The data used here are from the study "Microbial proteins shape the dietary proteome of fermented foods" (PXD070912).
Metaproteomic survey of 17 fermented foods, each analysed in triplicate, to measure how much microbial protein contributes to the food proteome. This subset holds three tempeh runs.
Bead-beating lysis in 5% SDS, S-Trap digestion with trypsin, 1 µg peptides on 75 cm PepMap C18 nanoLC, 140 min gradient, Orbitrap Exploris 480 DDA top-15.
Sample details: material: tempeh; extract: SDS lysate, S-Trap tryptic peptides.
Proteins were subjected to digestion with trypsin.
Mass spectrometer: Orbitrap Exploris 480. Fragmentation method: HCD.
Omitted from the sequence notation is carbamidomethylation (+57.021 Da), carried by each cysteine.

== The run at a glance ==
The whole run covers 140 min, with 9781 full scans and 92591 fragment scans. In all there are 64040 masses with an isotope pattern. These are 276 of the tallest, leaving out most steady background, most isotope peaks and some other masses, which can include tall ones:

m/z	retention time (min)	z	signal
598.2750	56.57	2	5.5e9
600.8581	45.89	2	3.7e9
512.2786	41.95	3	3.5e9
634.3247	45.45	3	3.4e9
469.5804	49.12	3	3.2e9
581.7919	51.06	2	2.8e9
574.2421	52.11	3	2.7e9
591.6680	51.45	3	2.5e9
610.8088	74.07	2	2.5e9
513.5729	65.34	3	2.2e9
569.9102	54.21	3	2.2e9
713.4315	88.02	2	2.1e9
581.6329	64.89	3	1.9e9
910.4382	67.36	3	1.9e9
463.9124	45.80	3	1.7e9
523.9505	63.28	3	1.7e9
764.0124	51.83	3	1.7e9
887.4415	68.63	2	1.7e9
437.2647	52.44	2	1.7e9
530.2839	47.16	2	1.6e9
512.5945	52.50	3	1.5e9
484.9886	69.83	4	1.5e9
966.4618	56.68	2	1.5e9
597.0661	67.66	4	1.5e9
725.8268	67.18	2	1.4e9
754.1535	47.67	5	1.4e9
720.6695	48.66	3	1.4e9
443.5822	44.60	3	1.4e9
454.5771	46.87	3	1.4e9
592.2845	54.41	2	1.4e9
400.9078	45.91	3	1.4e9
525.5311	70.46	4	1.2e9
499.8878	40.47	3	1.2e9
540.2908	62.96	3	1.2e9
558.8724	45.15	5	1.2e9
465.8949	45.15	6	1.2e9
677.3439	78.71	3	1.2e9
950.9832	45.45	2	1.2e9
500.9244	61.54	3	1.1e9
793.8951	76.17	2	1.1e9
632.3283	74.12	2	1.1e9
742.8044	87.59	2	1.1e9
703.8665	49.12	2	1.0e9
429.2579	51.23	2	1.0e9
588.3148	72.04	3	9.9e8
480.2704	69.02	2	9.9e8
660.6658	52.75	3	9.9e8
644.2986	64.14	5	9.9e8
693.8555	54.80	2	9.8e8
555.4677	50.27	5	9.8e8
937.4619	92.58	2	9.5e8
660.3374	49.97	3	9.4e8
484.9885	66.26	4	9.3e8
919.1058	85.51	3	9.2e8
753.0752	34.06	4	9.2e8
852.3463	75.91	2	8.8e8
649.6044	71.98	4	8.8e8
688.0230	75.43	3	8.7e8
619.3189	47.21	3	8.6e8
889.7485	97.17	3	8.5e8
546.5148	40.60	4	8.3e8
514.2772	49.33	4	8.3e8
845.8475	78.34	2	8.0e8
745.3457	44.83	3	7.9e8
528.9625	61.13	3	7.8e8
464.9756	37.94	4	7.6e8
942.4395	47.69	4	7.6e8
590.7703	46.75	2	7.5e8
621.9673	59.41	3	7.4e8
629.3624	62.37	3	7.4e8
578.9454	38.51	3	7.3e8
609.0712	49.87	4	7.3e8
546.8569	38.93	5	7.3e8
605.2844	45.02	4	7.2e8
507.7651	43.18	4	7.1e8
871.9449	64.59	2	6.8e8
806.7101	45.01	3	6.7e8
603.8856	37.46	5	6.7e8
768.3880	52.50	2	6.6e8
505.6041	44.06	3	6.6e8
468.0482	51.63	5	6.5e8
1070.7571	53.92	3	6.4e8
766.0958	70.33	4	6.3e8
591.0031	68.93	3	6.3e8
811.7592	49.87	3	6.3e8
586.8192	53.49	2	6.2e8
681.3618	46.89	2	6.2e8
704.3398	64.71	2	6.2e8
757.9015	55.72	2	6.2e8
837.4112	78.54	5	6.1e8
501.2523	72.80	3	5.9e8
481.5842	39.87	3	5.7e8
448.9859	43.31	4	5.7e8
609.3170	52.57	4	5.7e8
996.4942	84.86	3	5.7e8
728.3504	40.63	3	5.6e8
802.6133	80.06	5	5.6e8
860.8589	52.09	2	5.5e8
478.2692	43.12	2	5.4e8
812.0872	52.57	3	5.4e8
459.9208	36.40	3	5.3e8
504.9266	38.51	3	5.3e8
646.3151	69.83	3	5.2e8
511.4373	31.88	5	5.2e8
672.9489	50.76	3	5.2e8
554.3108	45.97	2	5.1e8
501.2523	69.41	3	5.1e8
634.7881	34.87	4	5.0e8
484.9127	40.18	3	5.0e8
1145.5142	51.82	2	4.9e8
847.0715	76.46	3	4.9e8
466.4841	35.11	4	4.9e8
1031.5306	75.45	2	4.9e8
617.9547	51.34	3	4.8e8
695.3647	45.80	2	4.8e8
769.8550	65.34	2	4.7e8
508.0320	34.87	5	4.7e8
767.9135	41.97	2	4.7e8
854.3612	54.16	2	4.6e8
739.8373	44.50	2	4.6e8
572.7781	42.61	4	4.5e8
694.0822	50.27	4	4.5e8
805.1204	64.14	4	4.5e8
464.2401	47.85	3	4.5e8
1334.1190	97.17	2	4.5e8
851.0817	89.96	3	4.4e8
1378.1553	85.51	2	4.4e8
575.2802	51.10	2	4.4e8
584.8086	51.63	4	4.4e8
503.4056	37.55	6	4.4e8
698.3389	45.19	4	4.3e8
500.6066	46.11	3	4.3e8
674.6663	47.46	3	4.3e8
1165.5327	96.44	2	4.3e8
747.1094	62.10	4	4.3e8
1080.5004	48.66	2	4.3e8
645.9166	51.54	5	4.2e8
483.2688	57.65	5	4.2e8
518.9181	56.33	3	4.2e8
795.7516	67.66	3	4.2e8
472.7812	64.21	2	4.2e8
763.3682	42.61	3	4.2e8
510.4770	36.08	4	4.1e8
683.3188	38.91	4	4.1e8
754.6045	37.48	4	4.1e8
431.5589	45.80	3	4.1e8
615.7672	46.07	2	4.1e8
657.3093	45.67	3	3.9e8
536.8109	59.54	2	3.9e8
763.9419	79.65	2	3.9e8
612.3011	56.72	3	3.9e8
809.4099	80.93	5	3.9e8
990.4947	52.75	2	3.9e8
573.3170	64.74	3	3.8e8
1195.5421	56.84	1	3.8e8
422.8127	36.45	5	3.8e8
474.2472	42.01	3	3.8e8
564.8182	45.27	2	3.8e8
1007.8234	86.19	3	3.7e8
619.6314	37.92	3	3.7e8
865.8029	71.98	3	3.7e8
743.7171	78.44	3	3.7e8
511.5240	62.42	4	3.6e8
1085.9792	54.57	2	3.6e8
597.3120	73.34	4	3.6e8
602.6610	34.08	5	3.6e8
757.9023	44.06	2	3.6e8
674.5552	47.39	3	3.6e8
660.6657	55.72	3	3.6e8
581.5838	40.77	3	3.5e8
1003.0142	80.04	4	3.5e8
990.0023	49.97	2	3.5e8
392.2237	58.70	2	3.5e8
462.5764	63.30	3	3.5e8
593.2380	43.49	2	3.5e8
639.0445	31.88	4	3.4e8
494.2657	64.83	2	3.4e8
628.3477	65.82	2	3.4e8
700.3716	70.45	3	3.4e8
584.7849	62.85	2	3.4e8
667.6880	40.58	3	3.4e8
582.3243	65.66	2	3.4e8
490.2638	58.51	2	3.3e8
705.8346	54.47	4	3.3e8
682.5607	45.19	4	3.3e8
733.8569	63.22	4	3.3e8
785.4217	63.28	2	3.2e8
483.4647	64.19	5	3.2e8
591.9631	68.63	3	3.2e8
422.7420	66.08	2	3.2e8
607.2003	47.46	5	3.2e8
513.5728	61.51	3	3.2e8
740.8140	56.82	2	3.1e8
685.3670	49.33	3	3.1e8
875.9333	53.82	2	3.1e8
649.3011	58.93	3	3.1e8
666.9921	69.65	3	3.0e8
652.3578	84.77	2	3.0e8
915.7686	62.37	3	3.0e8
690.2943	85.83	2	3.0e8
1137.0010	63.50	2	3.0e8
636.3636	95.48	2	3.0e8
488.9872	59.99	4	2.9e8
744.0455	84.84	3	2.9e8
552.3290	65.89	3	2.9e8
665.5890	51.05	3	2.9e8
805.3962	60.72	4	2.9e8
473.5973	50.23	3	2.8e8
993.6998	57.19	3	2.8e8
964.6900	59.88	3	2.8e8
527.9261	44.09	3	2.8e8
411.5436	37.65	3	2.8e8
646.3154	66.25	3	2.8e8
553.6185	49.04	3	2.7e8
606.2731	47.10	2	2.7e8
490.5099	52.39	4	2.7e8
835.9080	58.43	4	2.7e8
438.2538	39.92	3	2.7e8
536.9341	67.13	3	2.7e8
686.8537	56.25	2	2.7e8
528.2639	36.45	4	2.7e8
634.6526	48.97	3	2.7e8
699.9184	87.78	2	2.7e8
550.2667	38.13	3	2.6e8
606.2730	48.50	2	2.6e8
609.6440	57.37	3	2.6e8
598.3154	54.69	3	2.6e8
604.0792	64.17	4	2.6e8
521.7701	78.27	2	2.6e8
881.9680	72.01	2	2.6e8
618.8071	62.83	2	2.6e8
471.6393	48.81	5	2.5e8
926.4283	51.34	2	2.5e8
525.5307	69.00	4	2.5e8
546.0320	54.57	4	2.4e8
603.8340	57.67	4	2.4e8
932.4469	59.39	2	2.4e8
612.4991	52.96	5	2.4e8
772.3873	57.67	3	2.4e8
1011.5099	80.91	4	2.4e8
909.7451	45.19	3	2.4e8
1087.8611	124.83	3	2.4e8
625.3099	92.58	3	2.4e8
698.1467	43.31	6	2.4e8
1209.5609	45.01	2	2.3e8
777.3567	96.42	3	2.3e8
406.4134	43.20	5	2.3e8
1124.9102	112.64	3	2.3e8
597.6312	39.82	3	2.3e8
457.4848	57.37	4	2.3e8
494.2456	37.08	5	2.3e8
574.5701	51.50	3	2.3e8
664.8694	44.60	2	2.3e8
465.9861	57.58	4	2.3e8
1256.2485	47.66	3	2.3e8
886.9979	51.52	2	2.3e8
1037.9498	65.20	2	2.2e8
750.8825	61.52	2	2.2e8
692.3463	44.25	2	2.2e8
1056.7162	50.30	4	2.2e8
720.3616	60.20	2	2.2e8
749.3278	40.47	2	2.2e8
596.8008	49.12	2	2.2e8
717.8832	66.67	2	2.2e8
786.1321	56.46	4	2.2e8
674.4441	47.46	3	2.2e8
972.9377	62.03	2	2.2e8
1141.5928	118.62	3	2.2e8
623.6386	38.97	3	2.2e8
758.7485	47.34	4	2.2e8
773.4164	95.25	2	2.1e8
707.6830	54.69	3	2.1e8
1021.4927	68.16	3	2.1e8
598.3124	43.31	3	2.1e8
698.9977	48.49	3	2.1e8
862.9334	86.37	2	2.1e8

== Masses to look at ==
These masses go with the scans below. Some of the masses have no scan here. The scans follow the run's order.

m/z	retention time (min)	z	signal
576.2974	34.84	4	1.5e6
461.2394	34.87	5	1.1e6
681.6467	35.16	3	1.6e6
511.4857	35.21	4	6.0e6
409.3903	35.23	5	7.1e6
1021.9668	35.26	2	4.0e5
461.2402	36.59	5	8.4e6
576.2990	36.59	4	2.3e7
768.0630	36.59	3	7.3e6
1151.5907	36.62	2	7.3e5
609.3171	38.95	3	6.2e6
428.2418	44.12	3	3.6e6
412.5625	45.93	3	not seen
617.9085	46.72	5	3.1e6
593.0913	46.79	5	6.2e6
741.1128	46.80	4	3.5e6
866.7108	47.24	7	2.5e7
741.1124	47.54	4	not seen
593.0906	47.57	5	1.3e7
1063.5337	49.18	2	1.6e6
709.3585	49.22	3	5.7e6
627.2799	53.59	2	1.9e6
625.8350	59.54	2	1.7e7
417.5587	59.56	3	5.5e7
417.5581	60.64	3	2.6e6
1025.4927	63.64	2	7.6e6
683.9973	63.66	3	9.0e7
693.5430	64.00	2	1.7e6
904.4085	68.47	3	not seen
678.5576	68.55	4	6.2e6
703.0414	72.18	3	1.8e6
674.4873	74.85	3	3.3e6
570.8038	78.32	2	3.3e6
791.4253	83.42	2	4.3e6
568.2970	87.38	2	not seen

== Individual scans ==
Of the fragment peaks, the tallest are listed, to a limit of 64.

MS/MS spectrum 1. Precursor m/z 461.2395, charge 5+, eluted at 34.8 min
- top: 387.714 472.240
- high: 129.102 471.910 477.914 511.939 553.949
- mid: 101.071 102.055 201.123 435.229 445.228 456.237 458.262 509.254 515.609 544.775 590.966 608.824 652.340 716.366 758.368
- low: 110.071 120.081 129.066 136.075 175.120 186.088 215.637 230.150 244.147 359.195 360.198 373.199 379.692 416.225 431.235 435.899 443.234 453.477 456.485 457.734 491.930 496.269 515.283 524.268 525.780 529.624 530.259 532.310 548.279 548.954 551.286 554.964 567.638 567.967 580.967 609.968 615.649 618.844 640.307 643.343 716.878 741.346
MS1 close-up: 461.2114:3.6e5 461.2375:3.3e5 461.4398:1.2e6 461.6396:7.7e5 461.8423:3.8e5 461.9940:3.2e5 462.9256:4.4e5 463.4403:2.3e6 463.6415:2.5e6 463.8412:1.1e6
Rank 1: TKEVGQDIQSKAQDTREAAAR
Posterior probability: 0.99
Peak labels: {"175.120": "y1 +R", "387.714": "y7++", "445.228": "y8++ +D", "509.254": "y9++ +Q", "544.775": "y10++ +A", "608.824": "y11++ +K", "652.340": "y12++ +S", "435.229": "y12+++", "716.366": "y13++ +Q", "477.914": "y13+++", "515.609": "y14+++ +I", "553.949": "y15+++ +D", "615.649": "y17+++ +GQ", "230.150": "b2 +TK", "359.195": "b3 +E", "458.262": "b4 +V", "515.283": "b5 +G", "643.343": "b6 +Q", "758.368": "b7 +D", "379.692": "b7++", "471.910": "b13+++", "741.346": "b7-NH3", "186.088": "internal-GQ", "101.071": "imm. Q", "102.055": "imm. E"}

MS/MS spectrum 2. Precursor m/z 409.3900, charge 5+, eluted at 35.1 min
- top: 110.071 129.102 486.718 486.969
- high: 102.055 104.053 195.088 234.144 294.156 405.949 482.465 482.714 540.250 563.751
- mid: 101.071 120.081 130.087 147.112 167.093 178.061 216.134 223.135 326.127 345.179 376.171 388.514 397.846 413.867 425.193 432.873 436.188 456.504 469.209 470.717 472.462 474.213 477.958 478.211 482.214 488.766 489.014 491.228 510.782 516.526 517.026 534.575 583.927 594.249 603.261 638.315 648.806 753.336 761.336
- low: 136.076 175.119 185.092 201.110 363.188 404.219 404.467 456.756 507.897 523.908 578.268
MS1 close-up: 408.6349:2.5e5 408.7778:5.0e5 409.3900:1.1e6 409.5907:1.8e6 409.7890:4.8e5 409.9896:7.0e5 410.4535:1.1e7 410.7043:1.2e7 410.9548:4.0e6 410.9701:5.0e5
Rank 1: VGHMPSTKEEGHDFQESK
Posterior probability: 0.99
Peak labels: {"147.112": "y1 +K", "234.144": "y2 +S", "363.188": "y3 +E", "638.315": "y5 +FQ", "753.336": "y6 +D", "474.213": "y8++ +GH", "603.261": "y10++ +EE", "761.336": "y13++ +STK", "507.897": "y13+++", "540.250": "y14+++ +P", "583.927": "y15+++ +M", "294.156": "b3 +VGH", "425.193": "b4 +M", "469.209": "b13+++", "130.087": "y1-NH3", "216.134": "y2-H2O", "345.179": "y3-H2O", "594.249": "y10-H2O++", "129.102": "a2", "167.093": "internal-GH-CO", "185.092": "internal-PS", "195.088": "internal-GH", "326.127": "internal-GHM", "101.071": "imm. Q", "102.055": "imm. E", "104.053": "imm. M", "110.071": "imm. H", "120.081": "imm. F"}

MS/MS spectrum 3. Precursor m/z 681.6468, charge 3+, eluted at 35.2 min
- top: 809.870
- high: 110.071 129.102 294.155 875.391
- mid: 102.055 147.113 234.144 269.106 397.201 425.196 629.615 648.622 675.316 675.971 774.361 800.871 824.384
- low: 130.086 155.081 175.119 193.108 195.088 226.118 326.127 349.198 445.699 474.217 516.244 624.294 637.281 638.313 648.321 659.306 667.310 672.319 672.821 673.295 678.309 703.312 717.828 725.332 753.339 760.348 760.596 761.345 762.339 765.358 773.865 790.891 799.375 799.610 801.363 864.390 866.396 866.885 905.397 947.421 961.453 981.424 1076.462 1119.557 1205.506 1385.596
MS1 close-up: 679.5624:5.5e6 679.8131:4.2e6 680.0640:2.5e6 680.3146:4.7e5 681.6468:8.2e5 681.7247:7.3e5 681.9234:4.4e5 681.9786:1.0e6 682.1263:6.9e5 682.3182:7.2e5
Same neutral mass as scan 2, at another charge and at about the same time. Shared peaks include scan 2's b3, b4, y1, y2, y5, y6, y8++ and y13++.
Rank 1: VGHMPSTKEEGHDFQESK
Posterior probability: 0.99
Peak labels: {"147.113": "y1 +K", "234.144": "y2 +S", "638.313": "y5 +FQE", "753.339": "y6 +D", "445.699": "y7++ +H", "947.421": "y8 +G", "474.217": "y8++", "1076.462": "y9 +E", "1205.506": "y10 +E", "667.310": "y11++ +K", "717.828": "y12++ +T", "761.345": "y13++ +S", "809.870": "y14++ +P", "875.391": "y15++ +M", "629.615": "y16+++ +H", "648.622": "y17+++ +G", "294.155": "b3 +VGH", "425.196": "b4 +M", "703.312": "b13++", "905.397": "b16++ +FQE", "130.086": "y1-NH3", "800.871": "y14-H2O++", "801.363": "y14-NH3++", "866.885": "y15-NH3++", "637.281": "b12-NH3++", "129.102": "a2", "397.201": "a4", "675.971": "precursor-NH3+++", "195.088": "internal-GH", "269.106": "internal-HM", "326.127": "internal-GHM", "672.319": "internal-PSTKEE", "102.055": "imm. E", "110.071": "imm. H"}

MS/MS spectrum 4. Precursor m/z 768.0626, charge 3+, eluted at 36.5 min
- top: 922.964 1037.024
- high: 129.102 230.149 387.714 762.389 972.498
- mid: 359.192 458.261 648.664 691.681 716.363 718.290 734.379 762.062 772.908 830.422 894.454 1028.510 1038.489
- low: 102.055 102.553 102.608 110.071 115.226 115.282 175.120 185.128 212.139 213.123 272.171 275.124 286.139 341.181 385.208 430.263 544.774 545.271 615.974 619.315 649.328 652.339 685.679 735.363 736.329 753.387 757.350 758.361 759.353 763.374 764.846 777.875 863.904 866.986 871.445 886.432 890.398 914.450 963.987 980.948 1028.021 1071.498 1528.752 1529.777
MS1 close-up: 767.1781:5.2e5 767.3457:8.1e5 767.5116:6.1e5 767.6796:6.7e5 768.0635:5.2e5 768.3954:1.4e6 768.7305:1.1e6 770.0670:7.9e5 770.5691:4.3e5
The same neutral mass as scan 1, at another charge, but 2 min later. Recurring here: that scan's b3, b4, b7, y1, y7++, y10++, y12++ and y13++.
Rank 1: TKEVGQDIQSKAQDTREAAAR
Posterior probability: 0.99
Peak labels: {"175.120": "y1 +R", "387.714": "y7++", "544.774": "y10++ +AQD", "652.339": "y12++ +SK", "716.363": "y13++ +Q", "772.908": "y14++ +I", "830.422": "y15++ +D", "894.454": "y16++ +Q", "922.964": "y17++ +G", "972.498": "y18++ +V", "648.664": "y18+++", "1037.024": "y19++ +E", "691.681": "y19+++", "734.379": "y20+++ +K", "230.149": "b2 +TK", "359.192": "b3 +E", "458.261": "b4 +V", "758.361": "b7 +GQD", "871.445": "b8 +I", "1528.752": "b14", "914.450": "y17-NH3++", "963.987": "y18-NH3++", "1028.021": "y19-H2O++", "1028.510": "y19-NH3++", "212.139": "b2-H2O", "213.123": "b2-NH3", "341.181": "b3-H2O", "430.263": "a4", "762.062": "precursor-H2O+++", "762.389": "precursor-NH3+++", "286.139": "internal-EVG", "102.055": "imm. E", "545.271": "y10++ M+1"}

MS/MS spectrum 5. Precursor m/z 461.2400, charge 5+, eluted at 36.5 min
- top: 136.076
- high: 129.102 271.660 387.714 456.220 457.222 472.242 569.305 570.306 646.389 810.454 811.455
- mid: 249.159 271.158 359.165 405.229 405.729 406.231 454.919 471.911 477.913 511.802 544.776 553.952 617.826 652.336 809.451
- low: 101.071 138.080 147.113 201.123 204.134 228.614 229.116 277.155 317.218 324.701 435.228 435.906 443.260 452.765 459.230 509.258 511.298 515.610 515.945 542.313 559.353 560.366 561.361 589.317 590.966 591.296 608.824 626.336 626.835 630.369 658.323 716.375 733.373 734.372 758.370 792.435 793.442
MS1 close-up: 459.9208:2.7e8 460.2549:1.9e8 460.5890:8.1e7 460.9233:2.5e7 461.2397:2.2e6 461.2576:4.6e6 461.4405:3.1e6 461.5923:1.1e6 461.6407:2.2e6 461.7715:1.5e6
The same neutral mass as scan 4, at another charge and at about the same time. Shared peaks include scan 4's b7, y7++, y10++, y12++, y13++ and y20+++.
Rank 1: TKEVGQDIQSKAQDTREAAAR
Posterior probability: 0.99
Peak labels: {"387.714": "y7++", "509.258": "y9++ +QD", "544.776": "y10++ +A", "608.824": "y11++ +K", "652.336": "y12++ +S", "435.228": "y12+++", "716.375": "y13++ +Q", "477.913": "y13+++", "515.610": "y14+++ +I", "553.952": "y15+++ +D", "734.372": "y20+++", "758.370": "b7", "471.911": "b13+++", "101.071": "imm. Q", "472.242": "b13+++ M+1", "515.945": "y14+++ M+1"}
Another precursor seems to contribute: SRDPIYSNKLGK [z=3] - y1 147.113, y2 204.134, y3 317.218, b3 359.165, b4 456.220, y5 559.353, b5 569.305, y6 646.389, y7 809.451

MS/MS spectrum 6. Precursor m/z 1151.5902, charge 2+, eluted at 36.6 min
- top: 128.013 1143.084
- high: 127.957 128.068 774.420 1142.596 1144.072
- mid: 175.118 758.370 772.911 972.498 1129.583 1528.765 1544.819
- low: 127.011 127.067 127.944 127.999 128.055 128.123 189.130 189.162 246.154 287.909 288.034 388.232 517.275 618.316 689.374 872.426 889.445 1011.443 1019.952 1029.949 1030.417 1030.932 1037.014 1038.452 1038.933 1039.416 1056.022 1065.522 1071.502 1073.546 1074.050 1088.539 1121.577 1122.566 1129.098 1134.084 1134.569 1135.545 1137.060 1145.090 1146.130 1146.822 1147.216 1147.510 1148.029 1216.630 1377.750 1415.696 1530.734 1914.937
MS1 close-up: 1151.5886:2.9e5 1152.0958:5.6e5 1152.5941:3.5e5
Same neutral mass as scan 4, at another charge and at about the same time. The peaks in common include scan 4's b7, b14, y1, y14++, y18++ and y19++.
Rank 1: TKEVGQDIQSKAQDTREAAAR
Posterior probability: 0.99
Peak labels: {"175.118": "y1 +R", "246.154": "y2 +A", "388.232": "y4 +AA", "517.275": "y5 +E", "774.420": "y7 +TR", "889.445": "y8 +D", "1088.539": "y10 +AQ", "1216.630": "y11 +K", "1544.819": "y14 +IQS", "772.911": "y14++", "972.498": "y18++", "1037.014": "y19++ +E", "758.370": "b7", "1528.765": "b14", "1914.937": "b17 +TRE", "872.426": "y8-NH3", "1071.502": "y10-NH3", "1056.022": "b20-NH3++", "1142.596": "precursor-H2O++", "1143.084": "precursor-NH3++"}

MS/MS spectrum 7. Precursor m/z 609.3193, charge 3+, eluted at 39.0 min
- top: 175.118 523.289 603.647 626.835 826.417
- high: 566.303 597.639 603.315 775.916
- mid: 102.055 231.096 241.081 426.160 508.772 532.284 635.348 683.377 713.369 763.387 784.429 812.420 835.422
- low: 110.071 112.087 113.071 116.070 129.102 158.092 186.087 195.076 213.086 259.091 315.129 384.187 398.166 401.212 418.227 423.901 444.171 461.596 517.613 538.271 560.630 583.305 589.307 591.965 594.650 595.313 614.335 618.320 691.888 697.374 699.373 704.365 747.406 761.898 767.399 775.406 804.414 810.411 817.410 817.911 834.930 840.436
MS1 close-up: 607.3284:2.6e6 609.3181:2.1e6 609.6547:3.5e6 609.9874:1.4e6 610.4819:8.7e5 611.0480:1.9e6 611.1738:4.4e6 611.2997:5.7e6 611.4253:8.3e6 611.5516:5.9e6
Rank 1: EEGQIPRPRPQHPER
Posterior probability: 0.99
Peak labels: {"175.118": "y1 +R", "401.212": "y3 +PE", "538.271": "y4 +H", "763.387": "y6 +PQ", "508.772": "y8++ +PR", "635.348": "y10++ +PR", "691.888": "y11++ +I", "784.429": "y13++ +GQ", "523.289": "y13+++", "566.303": "y14+++ +E", "259.091": "b2 +EE", "444.171": "b4 +GQ", "810.411": "b7 +IPR", "532.284": "b9++ +PR", "713.369": "b12++ +PQH", "761.898": "b13++ +P", "826.417": "b14++ +E", "158.092": "y1-NH3", "384.187": "y3-NH3", "626.835": "y10-NH3++", "683.377": "y11-NH3++", "747.406": "y12-NH3++", "775.916": "y13-NH3++", "840.436": "y14-NH3++", "241.081": "b2-H2O", "426.160": "b4-H2O", "704.365": "b12-H2O++", "817.410": "b14-H2O++", "817.911": "b14-NH3++", "102.055": "a1", "231.096": "a2", "603.315": "precursor-H2O+++", "603.647": "precursor-NH3+++", "186.087": "internal-GQ", "315.129": "internal-EGQ", "110.071": "imm. H", "112.087": "imm. R-NH3"}

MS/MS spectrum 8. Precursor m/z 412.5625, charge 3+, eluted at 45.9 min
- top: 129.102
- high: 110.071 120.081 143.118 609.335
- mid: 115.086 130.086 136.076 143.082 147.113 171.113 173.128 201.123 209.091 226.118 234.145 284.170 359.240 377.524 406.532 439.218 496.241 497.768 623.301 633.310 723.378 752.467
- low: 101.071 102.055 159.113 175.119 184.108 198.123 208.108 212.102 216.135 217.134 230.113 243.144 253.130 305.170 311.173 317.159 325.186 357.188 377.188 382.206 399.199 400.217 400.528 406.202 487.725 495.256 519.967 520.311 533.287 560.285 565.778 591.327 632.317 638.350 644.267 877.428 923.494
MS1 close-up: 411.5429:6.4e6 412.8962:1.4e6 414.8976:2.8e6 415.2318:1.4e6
Rank 1: VAAASLNPIDHK
Posterior probability: 0.99
Peak labels: {"147.113": "y1 +K", "284.170": "y2 +H", "399.199": "y3 +D", "609.335": "y5 +PI", "305.170": "y5++", "723.378": "y6 +N", "923.494": "y8 +SL", "497.768": "y9++ +A", "533.287": "y10++ +A", "171.113": "b2 +VA", "400.217": "b5 +AAS", "129.102": "y1-H2O", "130.086": "y1-NH3", "495.256": "y4-NH3", "591.327": "y5-H2O", "382.206": "b5-H2O", "143.118": "a2", "212.102": "internal-AAS-H2O", "230.113": "internal-AAS", "325.186": "internal-LNP", "110.071": "imm. H"}

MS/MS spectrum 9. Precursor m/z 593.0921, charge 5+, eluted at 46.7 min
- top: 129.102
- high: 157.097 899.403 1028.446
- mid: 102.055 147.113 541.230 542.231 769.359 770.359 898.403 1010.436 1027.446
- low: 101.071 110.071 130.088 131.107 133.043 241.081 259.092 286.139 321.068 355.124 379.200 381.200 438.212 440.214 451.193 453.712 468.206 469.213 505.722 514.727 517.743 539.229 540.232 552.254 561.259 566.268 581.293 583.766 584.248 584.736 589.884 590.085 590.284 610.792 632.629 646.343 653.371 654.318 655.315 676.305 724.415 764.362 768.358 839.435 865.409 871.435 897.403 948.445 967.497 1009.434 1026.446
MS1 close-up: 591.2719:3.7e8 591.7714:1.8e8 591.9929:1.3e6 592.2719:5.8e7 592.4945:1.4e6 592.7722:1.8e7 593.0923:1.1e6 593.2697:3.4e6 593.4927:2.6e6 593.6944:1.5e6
Rank 1: KDGHQPGWQSVPTHDPQVQDAANHAIK
Posterior probability: 0.99
Peak labels: {"147.113": "y1 +K", "653.371": "y6", "724.415": "y7 +A", "839.435": "y8 +D", "967.497": "y9 +Q", "646.343": "y12++ +PQV", "871.435": "y16++", "581.293": "y16+++", "438.212": "b4", "566.268": "b5 +Q", "453.712": "b8++ +PGW", "517.743": "b9++ +Q", "561.259": "b10++ +S", "610.792": "b11++ +V", "948.445": "b17++", "632.629": "b17+++", "770.359": "b21+++", "129.102": "y1-H2O", "130.088": "y1-NH3", "552.254": "b10-H2O++", "769.359": "b14-H2O++", "440.214": "internal-DPQV", "451.193": "internal-PTHD", "655.315": "internal-PGWQSV", "676.305": "internal-PTHDPQ", "101.071": "imm. Q", "110.071": "imm. H"}

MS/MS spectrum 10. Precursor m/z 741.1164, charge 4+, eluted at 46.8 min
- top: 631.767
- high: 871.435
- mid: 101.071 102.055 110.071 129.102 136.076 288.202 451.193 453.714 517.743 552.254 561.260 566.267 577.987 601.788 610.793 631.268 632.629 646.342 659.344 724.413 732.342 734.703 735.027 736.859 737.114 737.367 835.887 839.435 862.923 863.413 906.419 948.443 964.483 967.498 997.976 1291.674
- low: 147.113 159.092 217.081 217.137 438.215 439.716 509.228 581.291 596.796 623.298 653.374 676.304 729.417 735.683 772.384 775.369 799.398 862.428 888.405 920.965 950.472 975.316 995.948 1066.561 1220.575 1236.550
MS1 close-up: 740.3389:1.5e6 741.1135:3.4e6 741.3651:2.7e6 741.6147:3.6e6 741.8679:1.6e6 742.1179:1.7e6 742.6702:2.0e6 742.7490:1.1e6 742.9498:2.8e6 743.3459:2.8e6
Same neutral mass as scan 9, at another charge and at about the same time. Recurring here: scan 9's y1, y6, y7, y8, y9, y12++, y16++ and y16+++.
Rank 1: KDGHQPGWQSVPTHDPQVQDAANHAIK
Posterior probability: 0.99
Peak labels: {"147.113": "y1 +K", "653.374": "y6", "724.413": "y7 +A", "839.435": "y8 +D", "967.498": "y9 +Q", "1066.561": "y10 +V", "1291.674": "y12 +PQ", "646.342": "y12++", "772.384": "y14++ +HD", "871.435": "y16++ +PT", "581.291": "y16+++", "920.965": "y17++ +V", "964.483": "y18++ +S", "799.398": "y22+++", "566.267": "b5", "906.419": "b8 +PGW", "453.714": "b8++", "517.743": "b9++ +Q", "561.260": "b10++ +S", "1220.575": "b11 +V", "610.793": "b11++", "835.887": "b15++", "948.443": "b17++ +PQ", "632.629": "b17+++", "997.976": "b18++ +V", "129.102": "y1-H2O", "950.472": "y9-NH3", "862.428": "y16-H2O++", "862.923": "y16-NH3++", "888.405": "b8-H2O", "509.228": "b9-NH3++", "552.254": "b10-H2O++", "601.788": "b11-H2O++", "736.859": "precursor-NH3++++", "451.193": "internal-PTHD", "676.304": "internal-PTHDPQ", "101.071": "imm. Q", "110.071": "imm. H", "159.092": "imm. W", "737.114": "precursor-NH3++++ M+1", "737.367": "precursor-NH3++++ M+2"}

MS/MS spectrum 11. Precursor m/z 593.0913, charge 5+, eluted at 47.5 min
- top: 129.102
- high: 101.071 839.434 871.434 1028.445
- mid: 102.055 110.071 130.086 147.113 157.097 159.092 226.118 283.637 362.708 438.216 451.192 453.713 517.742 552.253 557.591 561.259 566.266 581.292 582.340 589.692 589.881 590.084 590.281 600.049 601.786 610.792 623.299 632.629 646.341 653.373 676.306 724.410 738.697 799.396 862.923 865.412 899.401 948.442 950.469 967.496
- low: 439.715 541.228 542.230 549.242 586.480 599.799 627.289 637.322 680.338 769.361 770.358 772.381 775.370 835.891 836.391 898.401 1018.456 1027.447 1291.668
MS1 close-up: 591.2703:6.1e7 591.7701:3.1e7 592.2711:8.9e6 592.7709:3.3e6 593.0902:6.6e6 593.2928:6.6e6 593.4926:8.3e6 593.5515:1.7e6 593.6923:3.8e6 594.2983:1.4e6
Same precursor as scan 9. Recurring here: that scan's y1, y6, y7, y8, y9, y12++, y16++ and y16+++.
Rank 1: KDGHQPGWQSVPTHDPQVQDAANHAIK
Posterior probability: 0.99
Peak labels: {"147.113": "y1 +K", "582.340": "y5", "653.373": "y6 +A", "724.410": "y7 +A", "362.708": "y7++", "839.434": "y8 +D", "967.496": "y9 +Q", "1291.668": "y12 +PQV", "646.341": "y12++", "772.381": "y14++ +HD", "871.434": "y16++ +PT", "581.292": "y16+++", "799.396": "y22+++", "566.266": "b5", "283.637": "b5++", "453.713": "b8++ +PGW", "517.742": "b9++ +Q", "561.259": "b10++ +S", "610.792": "b11++ +V", "835.891": "b15++", "557.591": "b15+++", "948.442": "b17++ +PQ", "632.629": "b17+++", "770.358": "b21+++", "129.102": "y1-H2O", "130.086": "y1-NH3", "950.469": "y9-NH3", "862.923": "y16-NH3++", "226.118": "b2-H2O", "549.242": "b5-NH3", "552.253": "b10-H2O++", "601.786": "b11-H2O++", "769.361": "b14-H2O++", "589.692": "precursor-NH3^5", "451.192": "internal-PTHD", "676.306": "internal-PTHDPQ", "101.071": "imm. Q", "110.071": "imm. H", "159.092": "imm. W", "836.391": "b15++ M+1"}

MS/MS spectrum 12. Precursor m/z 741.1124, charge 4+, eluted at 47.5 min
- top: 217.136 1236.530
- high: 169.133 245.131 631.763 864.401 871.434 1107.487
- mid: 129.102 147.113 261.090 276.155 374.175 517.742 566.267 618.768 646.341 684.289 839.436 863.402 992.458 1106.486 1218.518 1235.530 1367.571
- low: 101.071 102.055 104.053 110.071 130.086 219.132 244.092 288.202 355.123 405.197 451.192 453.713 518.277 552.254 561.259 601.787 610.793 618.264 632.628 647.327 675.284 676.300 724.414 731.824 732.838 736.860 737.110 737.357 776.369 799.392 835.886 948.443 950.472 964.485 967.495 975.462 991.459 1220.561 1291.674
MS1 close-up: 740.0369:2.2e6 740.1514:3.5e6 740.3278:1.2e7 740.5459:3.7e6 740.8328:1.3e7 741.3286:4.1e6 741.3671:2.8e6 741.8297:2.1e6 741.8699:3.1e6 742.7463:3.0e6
Same neutral mass as scan 11, in a different charge state and at about the same time. Recurring here: that scan's y1, y7, y8, y9, y12, y12++, y16++ and y22+++.
Rank 1: KDGHQPGWQSVPTHDPQVQDAANHAIK
Posterior probability: 0.90
Peak labels: {"147.113": "y1 +K", "724.414": "y7", "839.436": "y8 +D", "967.495": "y9 +Q", "1291.674": "y12 +PQV", "646.341": "y12++", "871.434": "y16++", "964.485": "y18++ +SV", "799.392": "y22+++", "566.267": "b5", "453.713": "b8++ +PGW", "517.742": "b9++ +Q", "561.259": "b10++ +S", "610.793": "b11++ +V", "835.886": "b15++", "948.443": "b17++ +PQ", "632.628": "b17+++", "129.102": "y1-H2O", "130.086": "y1-NH3", "950.472": "y9-NH3", "552.254": "b10-H2O++", "601.787": "b11-H2O++", "736.860": "precursor-NH3++++", "451.192": "internal-PTHD", "676.300": "internal-PTHDPQ", "101.071": "imm. Q", "110.071": "imm. H", "737.110": "precursor-NH3++++ M+1", "737.357": "precursor-NH3++++ M+2"}

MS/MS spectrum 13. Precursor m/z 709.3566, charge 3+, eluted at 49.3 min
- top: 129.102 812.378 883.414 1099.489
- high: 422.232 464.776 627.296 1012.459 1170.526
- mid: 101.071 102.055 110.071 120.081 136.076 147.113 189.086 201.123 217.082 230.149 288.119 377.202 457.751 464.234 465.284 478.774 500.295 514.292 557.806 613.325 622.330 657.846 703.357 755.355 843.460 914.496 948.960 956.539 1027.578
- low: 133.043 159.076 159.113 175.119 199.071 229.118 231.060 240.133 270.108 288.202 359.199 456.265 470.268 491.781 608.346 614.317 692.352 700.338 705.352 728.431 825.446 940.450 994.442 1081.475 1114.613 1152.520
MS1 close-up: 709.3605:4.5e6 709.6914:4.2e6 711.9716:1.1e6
Rank 1: TKEKLQDIASEAGQYSTEK
Posterior probability: 0.99
Peak labels: {"147.113": "y1 +K", "377.202": "y3 +TE", "464.234": "y4 +S", "627.296": "y5 +Y", "755.355": "y6 +Q", "812.378": "y7 +G", "883.414": "y8 +A", "1012.459": "y9 +E", "1099.489": "y10 +S", "1170.526": "y11 +A", "948.960": "y17++", "230.149": "b2 +TK", "728.431": "b6", "843.460": "b7 +D", "422.232": "b7++", "956.539": "b8 +I", "478.774": "b8++", "1027.578": "b9 +A", "514.292": "b9++", "1114.613": "b10 +S", "557.806": "b10++", "622.330": "b11++ +E", "657.846": "b12++ +A", "129.102": "y1-H2O", "994.442": "y9-H2O", "1081.475": "y10-H2O", "1152.520": "y11-H2O", "940.450": "y17-NH3++", "825.446": "b7-H2O", "613.325": "b11-H2O++", "703.357": "precursor-H2O+++", "159.076": "internal-AS", "189.086": "internal-ST", "199.071": "internal-SE-H2O", "201.123": "internal-DI-CO", "217.082": "internal-SE", "229.118": "internal-DI", "270.108": "internal-ASE-H2O", "288.119": "internal-ASE", "101.071": "imm. Q", "102.055": "imm. E", "136.076": "imm. Y"}

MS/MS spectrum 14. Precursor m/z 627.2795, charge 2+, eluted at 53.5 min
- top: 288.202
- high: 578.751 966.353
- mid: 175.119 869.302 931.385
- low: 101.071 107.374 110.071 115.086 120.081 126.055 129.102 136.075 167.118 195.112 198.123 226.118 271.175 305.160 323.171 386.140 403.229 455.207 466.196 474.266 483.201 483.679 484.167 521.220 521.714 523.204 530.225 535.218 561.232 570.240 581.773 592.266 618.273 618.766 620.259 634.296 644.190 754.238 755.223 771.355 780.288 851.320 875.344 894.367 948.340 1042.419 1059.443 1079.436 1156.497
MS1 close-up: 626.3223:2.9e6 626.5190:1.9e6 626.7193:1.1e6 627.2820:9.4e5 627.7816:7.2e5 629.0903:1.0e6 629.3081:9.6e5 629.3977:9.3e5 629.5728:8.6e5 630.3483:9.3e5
Rank 1: PPQCHCADIR
Posterior probability: 0.99
Peak labels: {"175.119": "y1 +R", "288.202": "y2 +I", "403.229": "y3 +D", "474.266": "y4 +A", "634.296": "y5 +C", "771.355": "y6 +H", "931.385": "y7 +C", "466.196": "y7++", "1059.443": "y8 +Q", "530.225": "y8++", "1156.497": "y9 +P", "578.751": "y9++", "195.112": "b2 +PP", "323.171": "b3 +Q", "483.201": "b4 +C", "620.259": "b5 +H", "780.288": "b6 +C", "851.320": "b7 +A", "966.353": "b8 +D", "483.679": "b8++", "1079.436": "b9 +I", "271.175": "y2-NH3", "1042.419": "y8-NH3", "521.220": "y8-H2O++", "521.714": "y8-NH3++", "570.240": "y9-NH3++", "305.160": "b3-H2O", "948.340": "b8-H2O", "167.118": "a2", "455.207": "a4", "592.266": "a5", "618.273": "precursor-H2O++", "618.766": "precursor-NH3++", "198.123": "internal-PQ-CO", "226.118": "internal-PQ", "523.204": "internal-PQCH", "101.071": "imm. Q", "110.071": "imm. H"}

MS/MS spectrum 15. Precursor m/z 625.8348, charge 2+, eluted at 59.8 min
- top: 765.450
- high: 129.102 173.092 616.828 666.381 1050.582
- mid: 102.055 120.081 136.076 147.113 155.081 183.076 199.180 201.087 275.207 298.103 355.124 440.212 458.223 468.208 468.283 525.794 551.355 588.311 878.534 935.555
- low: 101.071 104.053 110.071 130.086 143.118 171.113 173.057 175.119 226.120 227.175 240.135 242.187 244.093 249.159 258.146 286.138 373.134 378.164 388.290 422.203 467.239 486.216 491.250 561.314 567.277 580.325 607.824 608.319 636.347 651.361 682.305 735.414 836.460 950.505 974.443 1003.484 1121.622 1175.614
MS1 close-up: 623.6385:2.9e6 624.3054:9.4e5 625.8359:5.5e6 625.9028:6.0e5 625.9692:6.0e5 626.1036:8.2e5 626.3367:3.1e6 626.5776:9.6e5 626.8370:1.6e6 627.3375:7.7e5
Rank 1: EADGIVDYLKK
Posterior probability: 0.99
Peak labels: {"147.113": "y1 +K", "275.207": "y2 +K", "388.290": "y3 +L", "551.355": "y4 +Y", "666.381": "y5 +D", "765.450": "y6 +V", "878.534": "y7 +I", "935.555": "y8 +G", "468.283": "y8++", "1050.582": "y9 +D", "525.794": "y9++", "1121.622": "y10 +A", "561.314": "y10++", "201.087": "b2 +EA", "373.134": "b4 +DG", "486.216": "b5 +I", "129.102": "y1-H2O", "130.086": "y1-NH3", "183.076": "b2-H2O", "298.103": "b3-H2O", "355.124": "b4-H2O", "468.208": "b5-H2O", "567.277": "b6-H2O", "682.305": "b7-H2O", "102.055": "a1", "173.092": "a2", "458.223": "a5", "616.828": "precursor-H2O++", "143.118": "internal-GI-CO", "171.113": "internal-GI", "173.057": "internal-DG", "242.187": "internal-LK", "244.093": "internal-ADG", "286.138": "internal-DGI", "378.164": "internal-VDY", "491.250": "internal-IVDY", "136.076": "imm. Y"}

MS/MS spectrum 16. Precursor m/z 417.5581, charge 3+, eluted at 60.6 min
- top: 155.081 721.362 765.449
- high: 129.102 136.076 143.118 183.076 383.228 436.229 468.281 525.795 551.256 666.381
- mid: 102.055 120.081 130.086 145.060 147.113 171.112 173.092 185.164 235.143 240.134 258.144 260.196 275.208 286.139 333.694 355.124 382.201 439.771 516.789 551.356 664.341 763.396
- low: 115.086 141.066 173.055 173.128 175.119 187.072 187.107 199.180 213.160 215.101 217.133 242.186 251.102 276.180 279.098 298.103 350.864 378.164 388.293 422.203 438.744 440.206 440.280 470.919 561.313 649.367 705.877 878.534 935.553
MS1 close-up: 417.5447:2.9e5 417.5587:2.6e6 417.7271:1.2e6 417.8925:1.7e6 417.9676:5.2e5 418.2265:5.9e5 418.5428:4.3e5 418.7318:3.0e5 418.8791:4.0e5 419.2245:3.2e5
Same neutral mass as scan 15, at another charge. Shared peaks include that scan's y4, y5, y6, y7, y8, y8++, y9++ and y10++.
Rank 1: EADGIVDYLKK
Posterior probability: 0.99
Peak labels: {"147.113": "y1 +K", "275.208": "y2 +K", "388.293": "y3 +L", "551.356": "y4 +Y", "276.180": "y4++", "666.381": "y5 +D", "333.694": "y5++", "765.449": "y6 +V", "383.228": "y6++", "878.534": "y7 +I", "439.771": "y7++", "935.553": "y8 +G", "468.281": "y8++", "525.795": "y9++ +D", "350.864": "y9+++", "561.313": "y10++ +A", "129.102": "y1-H2O", "130.086": "y1-NH3", "516.789": "y9-H2O++", "183.076": "b2-H2O", "298.103": "b3-H2O", "355.124": "b4-H2O", "102.055": "a1", "173.092": "a2", "143.118": "internal-GI-CO", "145.060": "internal-DG-CO", "171.112": "internal-GI", "173.055": "internal-DG", "185.164": "internal-IV-CO", "187.072": "internal-AD", "187.107": "internal-VD-CO", "213.160": "internal-IV", "215.101": "internal-VD", "242.186": "internal-LK", "251.102": "internal-DY-CO", "279.098": "internal-DY", "286.139": "internal-DGI", "378.164": "internal-VDY", "136.076": "imm. Y"}

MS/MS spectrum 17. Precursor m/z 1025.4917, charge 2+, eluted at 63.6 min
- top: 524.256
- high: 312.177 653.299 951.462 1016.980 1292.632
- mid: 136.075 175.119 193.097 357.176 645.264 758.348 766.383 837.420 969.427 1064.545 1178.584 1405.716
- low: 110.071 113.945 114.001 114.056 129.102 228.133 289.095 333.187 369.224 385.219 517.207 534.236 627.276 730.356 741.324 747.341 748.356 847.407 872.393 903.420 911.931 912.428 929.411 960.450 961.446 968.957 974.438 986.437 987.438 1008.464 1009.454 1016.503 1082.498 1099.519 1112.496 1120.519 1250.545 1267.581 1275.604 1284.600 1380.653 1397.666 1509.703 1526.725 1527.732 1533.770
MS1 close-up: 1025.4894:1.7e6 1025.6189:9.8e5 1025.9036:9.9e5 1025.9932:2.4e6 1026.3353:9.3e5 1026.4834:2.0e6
Rank 1: LNECQLNNLNALEPDHR
Posterior probability: 0.99
Peak labels: {"175.119": "y1 +R", "312.177": "y2 +H", "524.256": "y4 +PD", "653.299": "y5 +E", "766.383": "y6 +L", "837.420": "y7 +A", "951.462": "y8 +N", "1064.545": "y9 +L", "1178.584": "y10 +N", "1292.632": "y11 +N", "1405.716": "y12 +L", "1533.770": "y13 +Q", "847.407": "y14++ +C", "911.931": "y15++ +E", "968.957": "y16++ +N", "228.133": "b2 +LN", "357.176": "b3 +E", "517.207": "b4 +C", "645.264": "b5 +Q", "758.348": "b6 +L", "872.393": "b7 +N", "986.437": "b8 +N", "1099.519": "b9 +L", "1284.600": "b11 +NA", "1526.725": "b13 +LE", "1275.604": "y11-NH3", "903.420": "y15-NH3++", "741.324": "b6-NH3", "1082.498": "b9-NH3", "1267.581": "b11-NH3", "1380.653": "b12-NH3", "1509.703": "b13-NH3", "730.356": "a6", "1016.980": "precursor-NH3++", "289.095": "internal-CQ", "110.071": "imm. H", "912.428": "y15++ M+1", "987.438": "b8 M+1", "1527.732": "b13 M+1"}

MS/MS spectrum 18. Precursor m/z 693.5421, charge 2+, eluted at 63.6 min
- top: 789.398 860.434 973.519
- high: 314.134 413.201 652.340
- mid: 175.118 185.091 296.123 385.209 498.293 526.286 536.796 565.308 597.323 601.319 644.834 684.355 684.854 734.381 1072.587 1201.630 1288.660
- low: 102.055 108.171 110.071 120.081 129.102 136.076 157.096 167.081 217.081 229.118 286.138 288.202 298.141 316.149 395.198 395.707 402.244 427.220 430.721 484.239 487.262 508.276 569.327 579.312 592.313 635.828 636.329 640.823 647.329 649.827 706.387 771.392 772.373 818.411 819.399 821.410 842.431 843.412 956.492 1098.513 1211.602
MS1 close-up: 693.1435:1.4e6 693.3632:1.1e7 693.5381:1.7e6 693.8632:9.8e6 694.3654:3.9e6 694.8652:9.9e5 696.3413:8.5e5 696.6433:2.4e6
Rank 1: none found

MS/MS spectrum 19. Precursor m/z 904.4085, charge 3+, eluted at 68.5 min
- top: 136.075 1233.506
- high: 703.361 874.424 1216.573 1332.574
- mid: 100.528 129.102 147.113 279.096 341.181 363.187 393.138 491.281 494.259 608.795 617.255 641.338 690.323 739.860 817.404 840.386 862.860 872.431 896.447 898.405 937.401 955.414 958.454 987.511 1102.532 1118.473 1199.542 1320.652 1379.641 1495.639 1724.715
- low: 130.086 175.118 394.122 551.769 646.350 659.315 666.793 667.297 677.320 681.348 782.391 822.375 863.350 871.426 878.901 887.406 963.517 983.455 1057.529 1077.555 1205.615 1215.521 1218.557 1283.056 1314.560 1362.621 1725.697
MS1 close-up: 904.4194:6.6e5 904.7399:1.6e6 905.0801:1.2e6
Rank 1: EYDRIYDYDVYNDLGNPDKSEK
Posterior probability: 0.99
Peak labels: {"147.113": "y1 +K", "363.187": "y3 +SE", "491.281": "y4 +K", "703.361": "y6 +PD", "817.404": "y7 +N", "874.424": "y8 +G", "987.511": "y9 +L", "494.259": "y9++", "1102.532": "y10 +D", "551.769": "y10++", "1216.573": "y11 +N", "608.795": "y11++", "1379.641": "y12 +Y", "690.323": "y12++", "739.860": "y13++ +V", "878.901": "y15++ +YD", "677.320": "b5", "840.386": "b6 +Y", "955.414": "b7 +D", "1118.473": "b8 +Y", "1233.506": "b9 +D", "617.255": "b9++", "1332.574": "b10 +V", "666.793": "b10++", "1495.639": "b11 +Y", "1724.715": "b13 +ND", "862.860": "b13++", "1283.056": "b21++", "129.102": "y1-H2O", "130.086": "y1-NH3", "1199.542": "y11-NH3", "1362.621": "y12-NH3", "659.315": "b5-H2O", "822.375": "b6-H2O", "937.401": "b7-H2O", "1314.560": "b10-H2O", "898.405": "precursor-H2O+++", "279.096": "internal-YD", "341.181": "internal-PDK", "393.138": "internal-YND", "394.122": "internal-DYD", "136.075": "imm. Y", "667.297": "b10++ M+1"}

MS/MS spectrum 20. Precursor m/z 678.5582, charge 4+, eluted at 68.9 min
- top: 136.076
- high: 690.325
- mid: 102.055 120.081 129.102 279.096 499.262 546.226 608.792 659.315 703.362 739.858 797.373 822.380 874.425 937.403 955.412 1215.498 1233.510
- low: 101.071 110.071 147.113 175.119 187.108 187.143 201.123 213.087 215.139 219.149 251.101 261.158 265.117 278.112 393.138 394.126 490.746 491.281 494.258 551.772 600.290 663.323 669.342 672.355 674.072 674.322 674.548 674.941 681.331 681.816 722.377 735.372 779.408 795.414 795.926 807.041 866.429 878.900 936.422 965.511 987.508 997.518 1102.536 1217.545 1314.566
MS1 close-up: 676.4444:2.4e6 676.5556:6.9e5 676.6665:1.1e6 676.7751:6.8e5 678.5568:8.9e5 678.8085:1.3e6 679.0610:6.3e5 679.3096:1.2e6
Same neutral mass as scan 19, at another charge and at about the same time. Recurring here: scan 19's y9, y9++, y10, y10++, y11++, y12++, y13++ and y15++.
Rank 1: EYDRIYDYDVYNDLGNPDKSEK
Posterior probability: 0.99
Peak labels: {"147.113": "y1 +K", "491.281": "y4 +KSE", "703.362": "y6 +PD", "874.425": "y8 +GN", "987.508": "y9 +L", "494.258": "y9++", "1102.536": "y10 +D", "551.772": "y10++", "608.792": "y11++ +N", "690.325": "y12++ +Y", "739.858": "y13++ +V", "797.373": "y14++ +D", "878.900": "y15++ +Y", "936.422": "y16++ +D", "807.041": "y20+++", "955.412": "b7", "1233.510": "b9 +YD", "129.102": "y1-H2O", "681.816": "y12-NH3++", "546.226": "b4-H2O", "659.315": "b5-H2O", "822.380": "b6-H2O", "937.403": "b7-H2O", "1215.498": "b9-H2O", "1314.566": "b10-H2O", "102.055": "a1", "265.117": "a2", "213.087": "internal-PD", "251.101": "internal-YD-CO", "278.112": "internal-YN", "279.096": "internal-YD", "393.138": "internal-YND", "394.126": "internal-DYD", "136.076": "imm. Y"}

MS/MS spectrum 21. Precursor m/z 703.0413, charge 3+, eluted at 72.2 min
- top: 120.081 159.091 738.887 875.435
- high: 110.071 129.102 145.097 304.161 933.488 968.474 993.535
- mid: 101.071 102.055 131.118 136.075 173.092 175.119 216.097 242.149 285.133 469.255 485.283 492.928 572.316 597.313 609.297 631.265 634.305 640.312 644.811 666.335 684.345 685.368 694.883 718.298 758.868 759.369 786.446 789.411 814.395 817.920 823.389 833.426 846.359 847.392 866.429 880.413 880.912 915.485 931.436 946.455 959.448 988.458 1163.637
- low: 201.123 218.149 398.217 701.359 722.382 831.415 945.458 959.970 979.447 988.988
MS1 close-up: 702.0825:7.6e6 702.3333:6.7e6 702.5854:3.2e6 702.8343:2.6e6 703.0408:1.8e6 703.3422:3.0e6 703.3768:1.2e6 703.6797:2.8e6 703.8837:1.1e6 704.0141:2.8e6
Rank 1: IQSLAGAHSDVLETLSPNVR
Posterior probability: 0.90
Peak labels: {"175.119": "y1 +R", "485.283": "y4 +PNV", "572.316": "y5 +S", "786.446": "y7 +TL", "915.485": "y8 +E", "833.426": "y16++", "933.488": "y18++ +SL", "242.149": "b2 +IQ", "101.071": "imm. Q", "102.055": "imm. E", "110.071": "imm. H"}
Another precursor seems to contribute: HFLAQSFNTNEDIAEKLQSPDDER [z=4] - b2 285.133, y2 304.161, b3 398.217, b4 469.255, b5 597.313, y5 631.265, b6 684.345, y6 718.298, b7 831.415, y7 846.359, b8 945.458

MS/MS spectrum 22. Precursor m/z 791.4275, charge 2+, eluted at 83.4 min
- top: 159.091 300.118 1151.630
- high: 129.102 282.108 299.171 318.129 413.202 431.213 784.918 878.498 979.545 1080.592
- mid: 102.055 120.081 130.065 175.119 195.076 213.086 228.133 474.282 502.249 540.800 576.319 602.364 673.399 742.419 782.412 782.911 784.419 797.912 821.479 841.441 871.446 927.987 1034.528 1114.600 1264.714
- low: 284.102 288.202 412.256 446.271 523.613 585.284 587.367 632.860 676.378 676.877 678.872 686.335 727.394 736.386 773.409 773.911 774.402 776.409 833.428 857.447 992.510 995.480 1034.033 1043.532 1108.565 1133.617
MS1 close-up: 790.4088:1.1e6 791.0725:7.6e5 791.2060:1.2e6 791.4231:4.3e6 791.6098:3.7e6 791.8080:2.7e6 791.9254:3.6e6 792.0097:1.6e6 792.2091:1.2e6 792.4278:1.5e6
Rank 1: TESLAHEKVPTELK
Posterior probability: 0.60
Peak labels: {"1080.592": "y9", "540.800": "y9++", "1151.630": "y10 +A", "576.319": "y10++", "1264.714": "y11 +L", "632.860": "y11++", "676.378": "y12++ +S", "318.129": "b3 +TES", "431.213": "b4 +L", "502.249": "b5 +A", "129.102": "y1-H2O", "1133.617": "y10-H2O", "213.086": "b2-H2O", "300.118": "b3-H2O", "413.202": "b4-H2O", "782.412": "precursor-H2O++", "782.911": "precursor-NH3++", "102.055": "imm. E", "676.877": "y12++ M+1"}

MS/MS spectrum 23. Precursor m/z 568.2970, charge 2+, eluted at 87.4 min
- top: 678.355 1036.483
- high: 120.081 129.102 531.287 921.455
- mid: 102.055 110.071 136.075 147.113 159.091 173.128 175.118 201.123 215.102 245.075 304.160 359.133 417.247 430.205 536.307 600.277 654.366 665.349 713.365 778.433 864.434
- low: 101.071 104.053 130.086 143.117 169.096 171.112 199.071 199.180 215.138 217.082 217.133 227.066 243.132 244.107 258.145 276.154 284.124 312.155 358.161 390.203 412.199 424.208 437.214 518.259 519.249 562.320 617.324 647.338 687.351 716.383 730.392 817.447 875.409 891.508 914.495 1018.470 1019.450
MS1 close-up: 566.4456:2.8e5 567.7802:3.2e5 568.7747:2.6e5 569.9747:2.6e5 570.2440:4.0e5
Rank 1: EDIIEFIEK
Posterior probability: 0.99
Peak labels: {"147.113": "y1 +K", "276.154": "y2 +E", "536.307": "y4 +FI", "665.349": "y5 +E", "778.433": "y6 +I", "891.508": "y7 +I", "245.075": "b2 +ED", "358.161": "b3 +I", "600.277": "b5 +IE", "129.102": "y1-H2O", "130.086": "y1-NH3", "258.145": "y2-H2O", "647.338": "y5-H2O", "227.066": "b2-H2O", "102.055": "a1", "217.082": "a2", "390.203": "internal-IEF", "120.081": "imm. F"}

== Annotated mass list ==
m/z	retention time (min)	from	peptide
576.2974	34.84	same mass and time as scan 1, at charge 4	TKEVGQDIQSKAQDTREAAAR
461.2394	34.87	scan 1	TKEVGQDIQSKAQDTREAAAR
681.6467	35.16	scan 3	VGHMPSTKEEGHDFQESK
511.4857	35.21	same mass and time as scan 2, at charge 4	VGHMPSTKEEGHDFQESK
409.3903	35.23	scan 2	VGHMPSTKEEGHDFQESK
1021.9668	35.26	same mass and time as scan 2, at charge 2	VGHMPSTKEEGHDFQESK
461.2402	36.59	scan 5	TKEVGQDIQSKAQDTREAAAR
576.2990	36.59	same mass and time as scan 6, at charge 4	TKEVGQDIQSKAQDTREAAAR
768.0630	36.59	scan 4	TKEVGQDIQSKAQDTREAAAR
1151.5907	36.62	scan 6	TKEVGQDIQSKAQDTREAAAR
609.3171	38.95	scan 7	EEGQIPRPRPQHPER
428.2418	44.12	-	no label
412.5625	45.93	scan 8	VAAASLNPIDHK
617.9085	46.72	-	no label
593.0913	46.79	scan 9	KDGHQPGWQSVPTHDPQVQDAANHAIK
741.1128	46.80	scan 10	KDGHQPGWQSVPTHDPQVQDAANHAIK
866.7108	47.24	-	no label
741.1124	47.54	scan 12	KDGHQPGWQSVPTHDPQVQDAANHAIK
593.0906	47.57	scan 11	KDGHQPGWQSVPTHDPQVQDAANHAIK
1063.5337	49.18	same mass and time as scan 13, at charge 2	TKEKLQDIASEAGQYSTEK
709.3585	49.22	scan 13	TKEKLQDIASEAGQYSTEK
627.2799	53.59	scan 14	PPQCHCADIR
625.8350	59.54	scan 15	EADGIVDYLKK
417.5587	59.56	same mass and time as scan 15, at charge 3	EADGIVDYLKK
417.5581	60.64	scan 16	EADGIVDYLKK
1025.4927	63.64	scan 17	LNECQLNNLNALEPDHR
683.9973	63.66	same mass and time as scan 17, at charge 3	LNECQLNNLNALEPDHR
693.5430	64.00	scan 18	no label
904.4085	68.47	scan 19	EYDRIYDYDVYNDLGNPDKSEK
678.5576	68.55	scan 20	EYDRIYDYDVYNDLGNPDKSEK
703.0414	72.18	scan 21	IQSLAGAHSDVLETLSPNVR
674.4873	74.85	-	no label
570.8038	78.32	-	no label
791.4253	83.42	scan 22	TESLAHEKVPTELK (uncertain)
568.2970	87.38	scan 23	EDIIEFIEK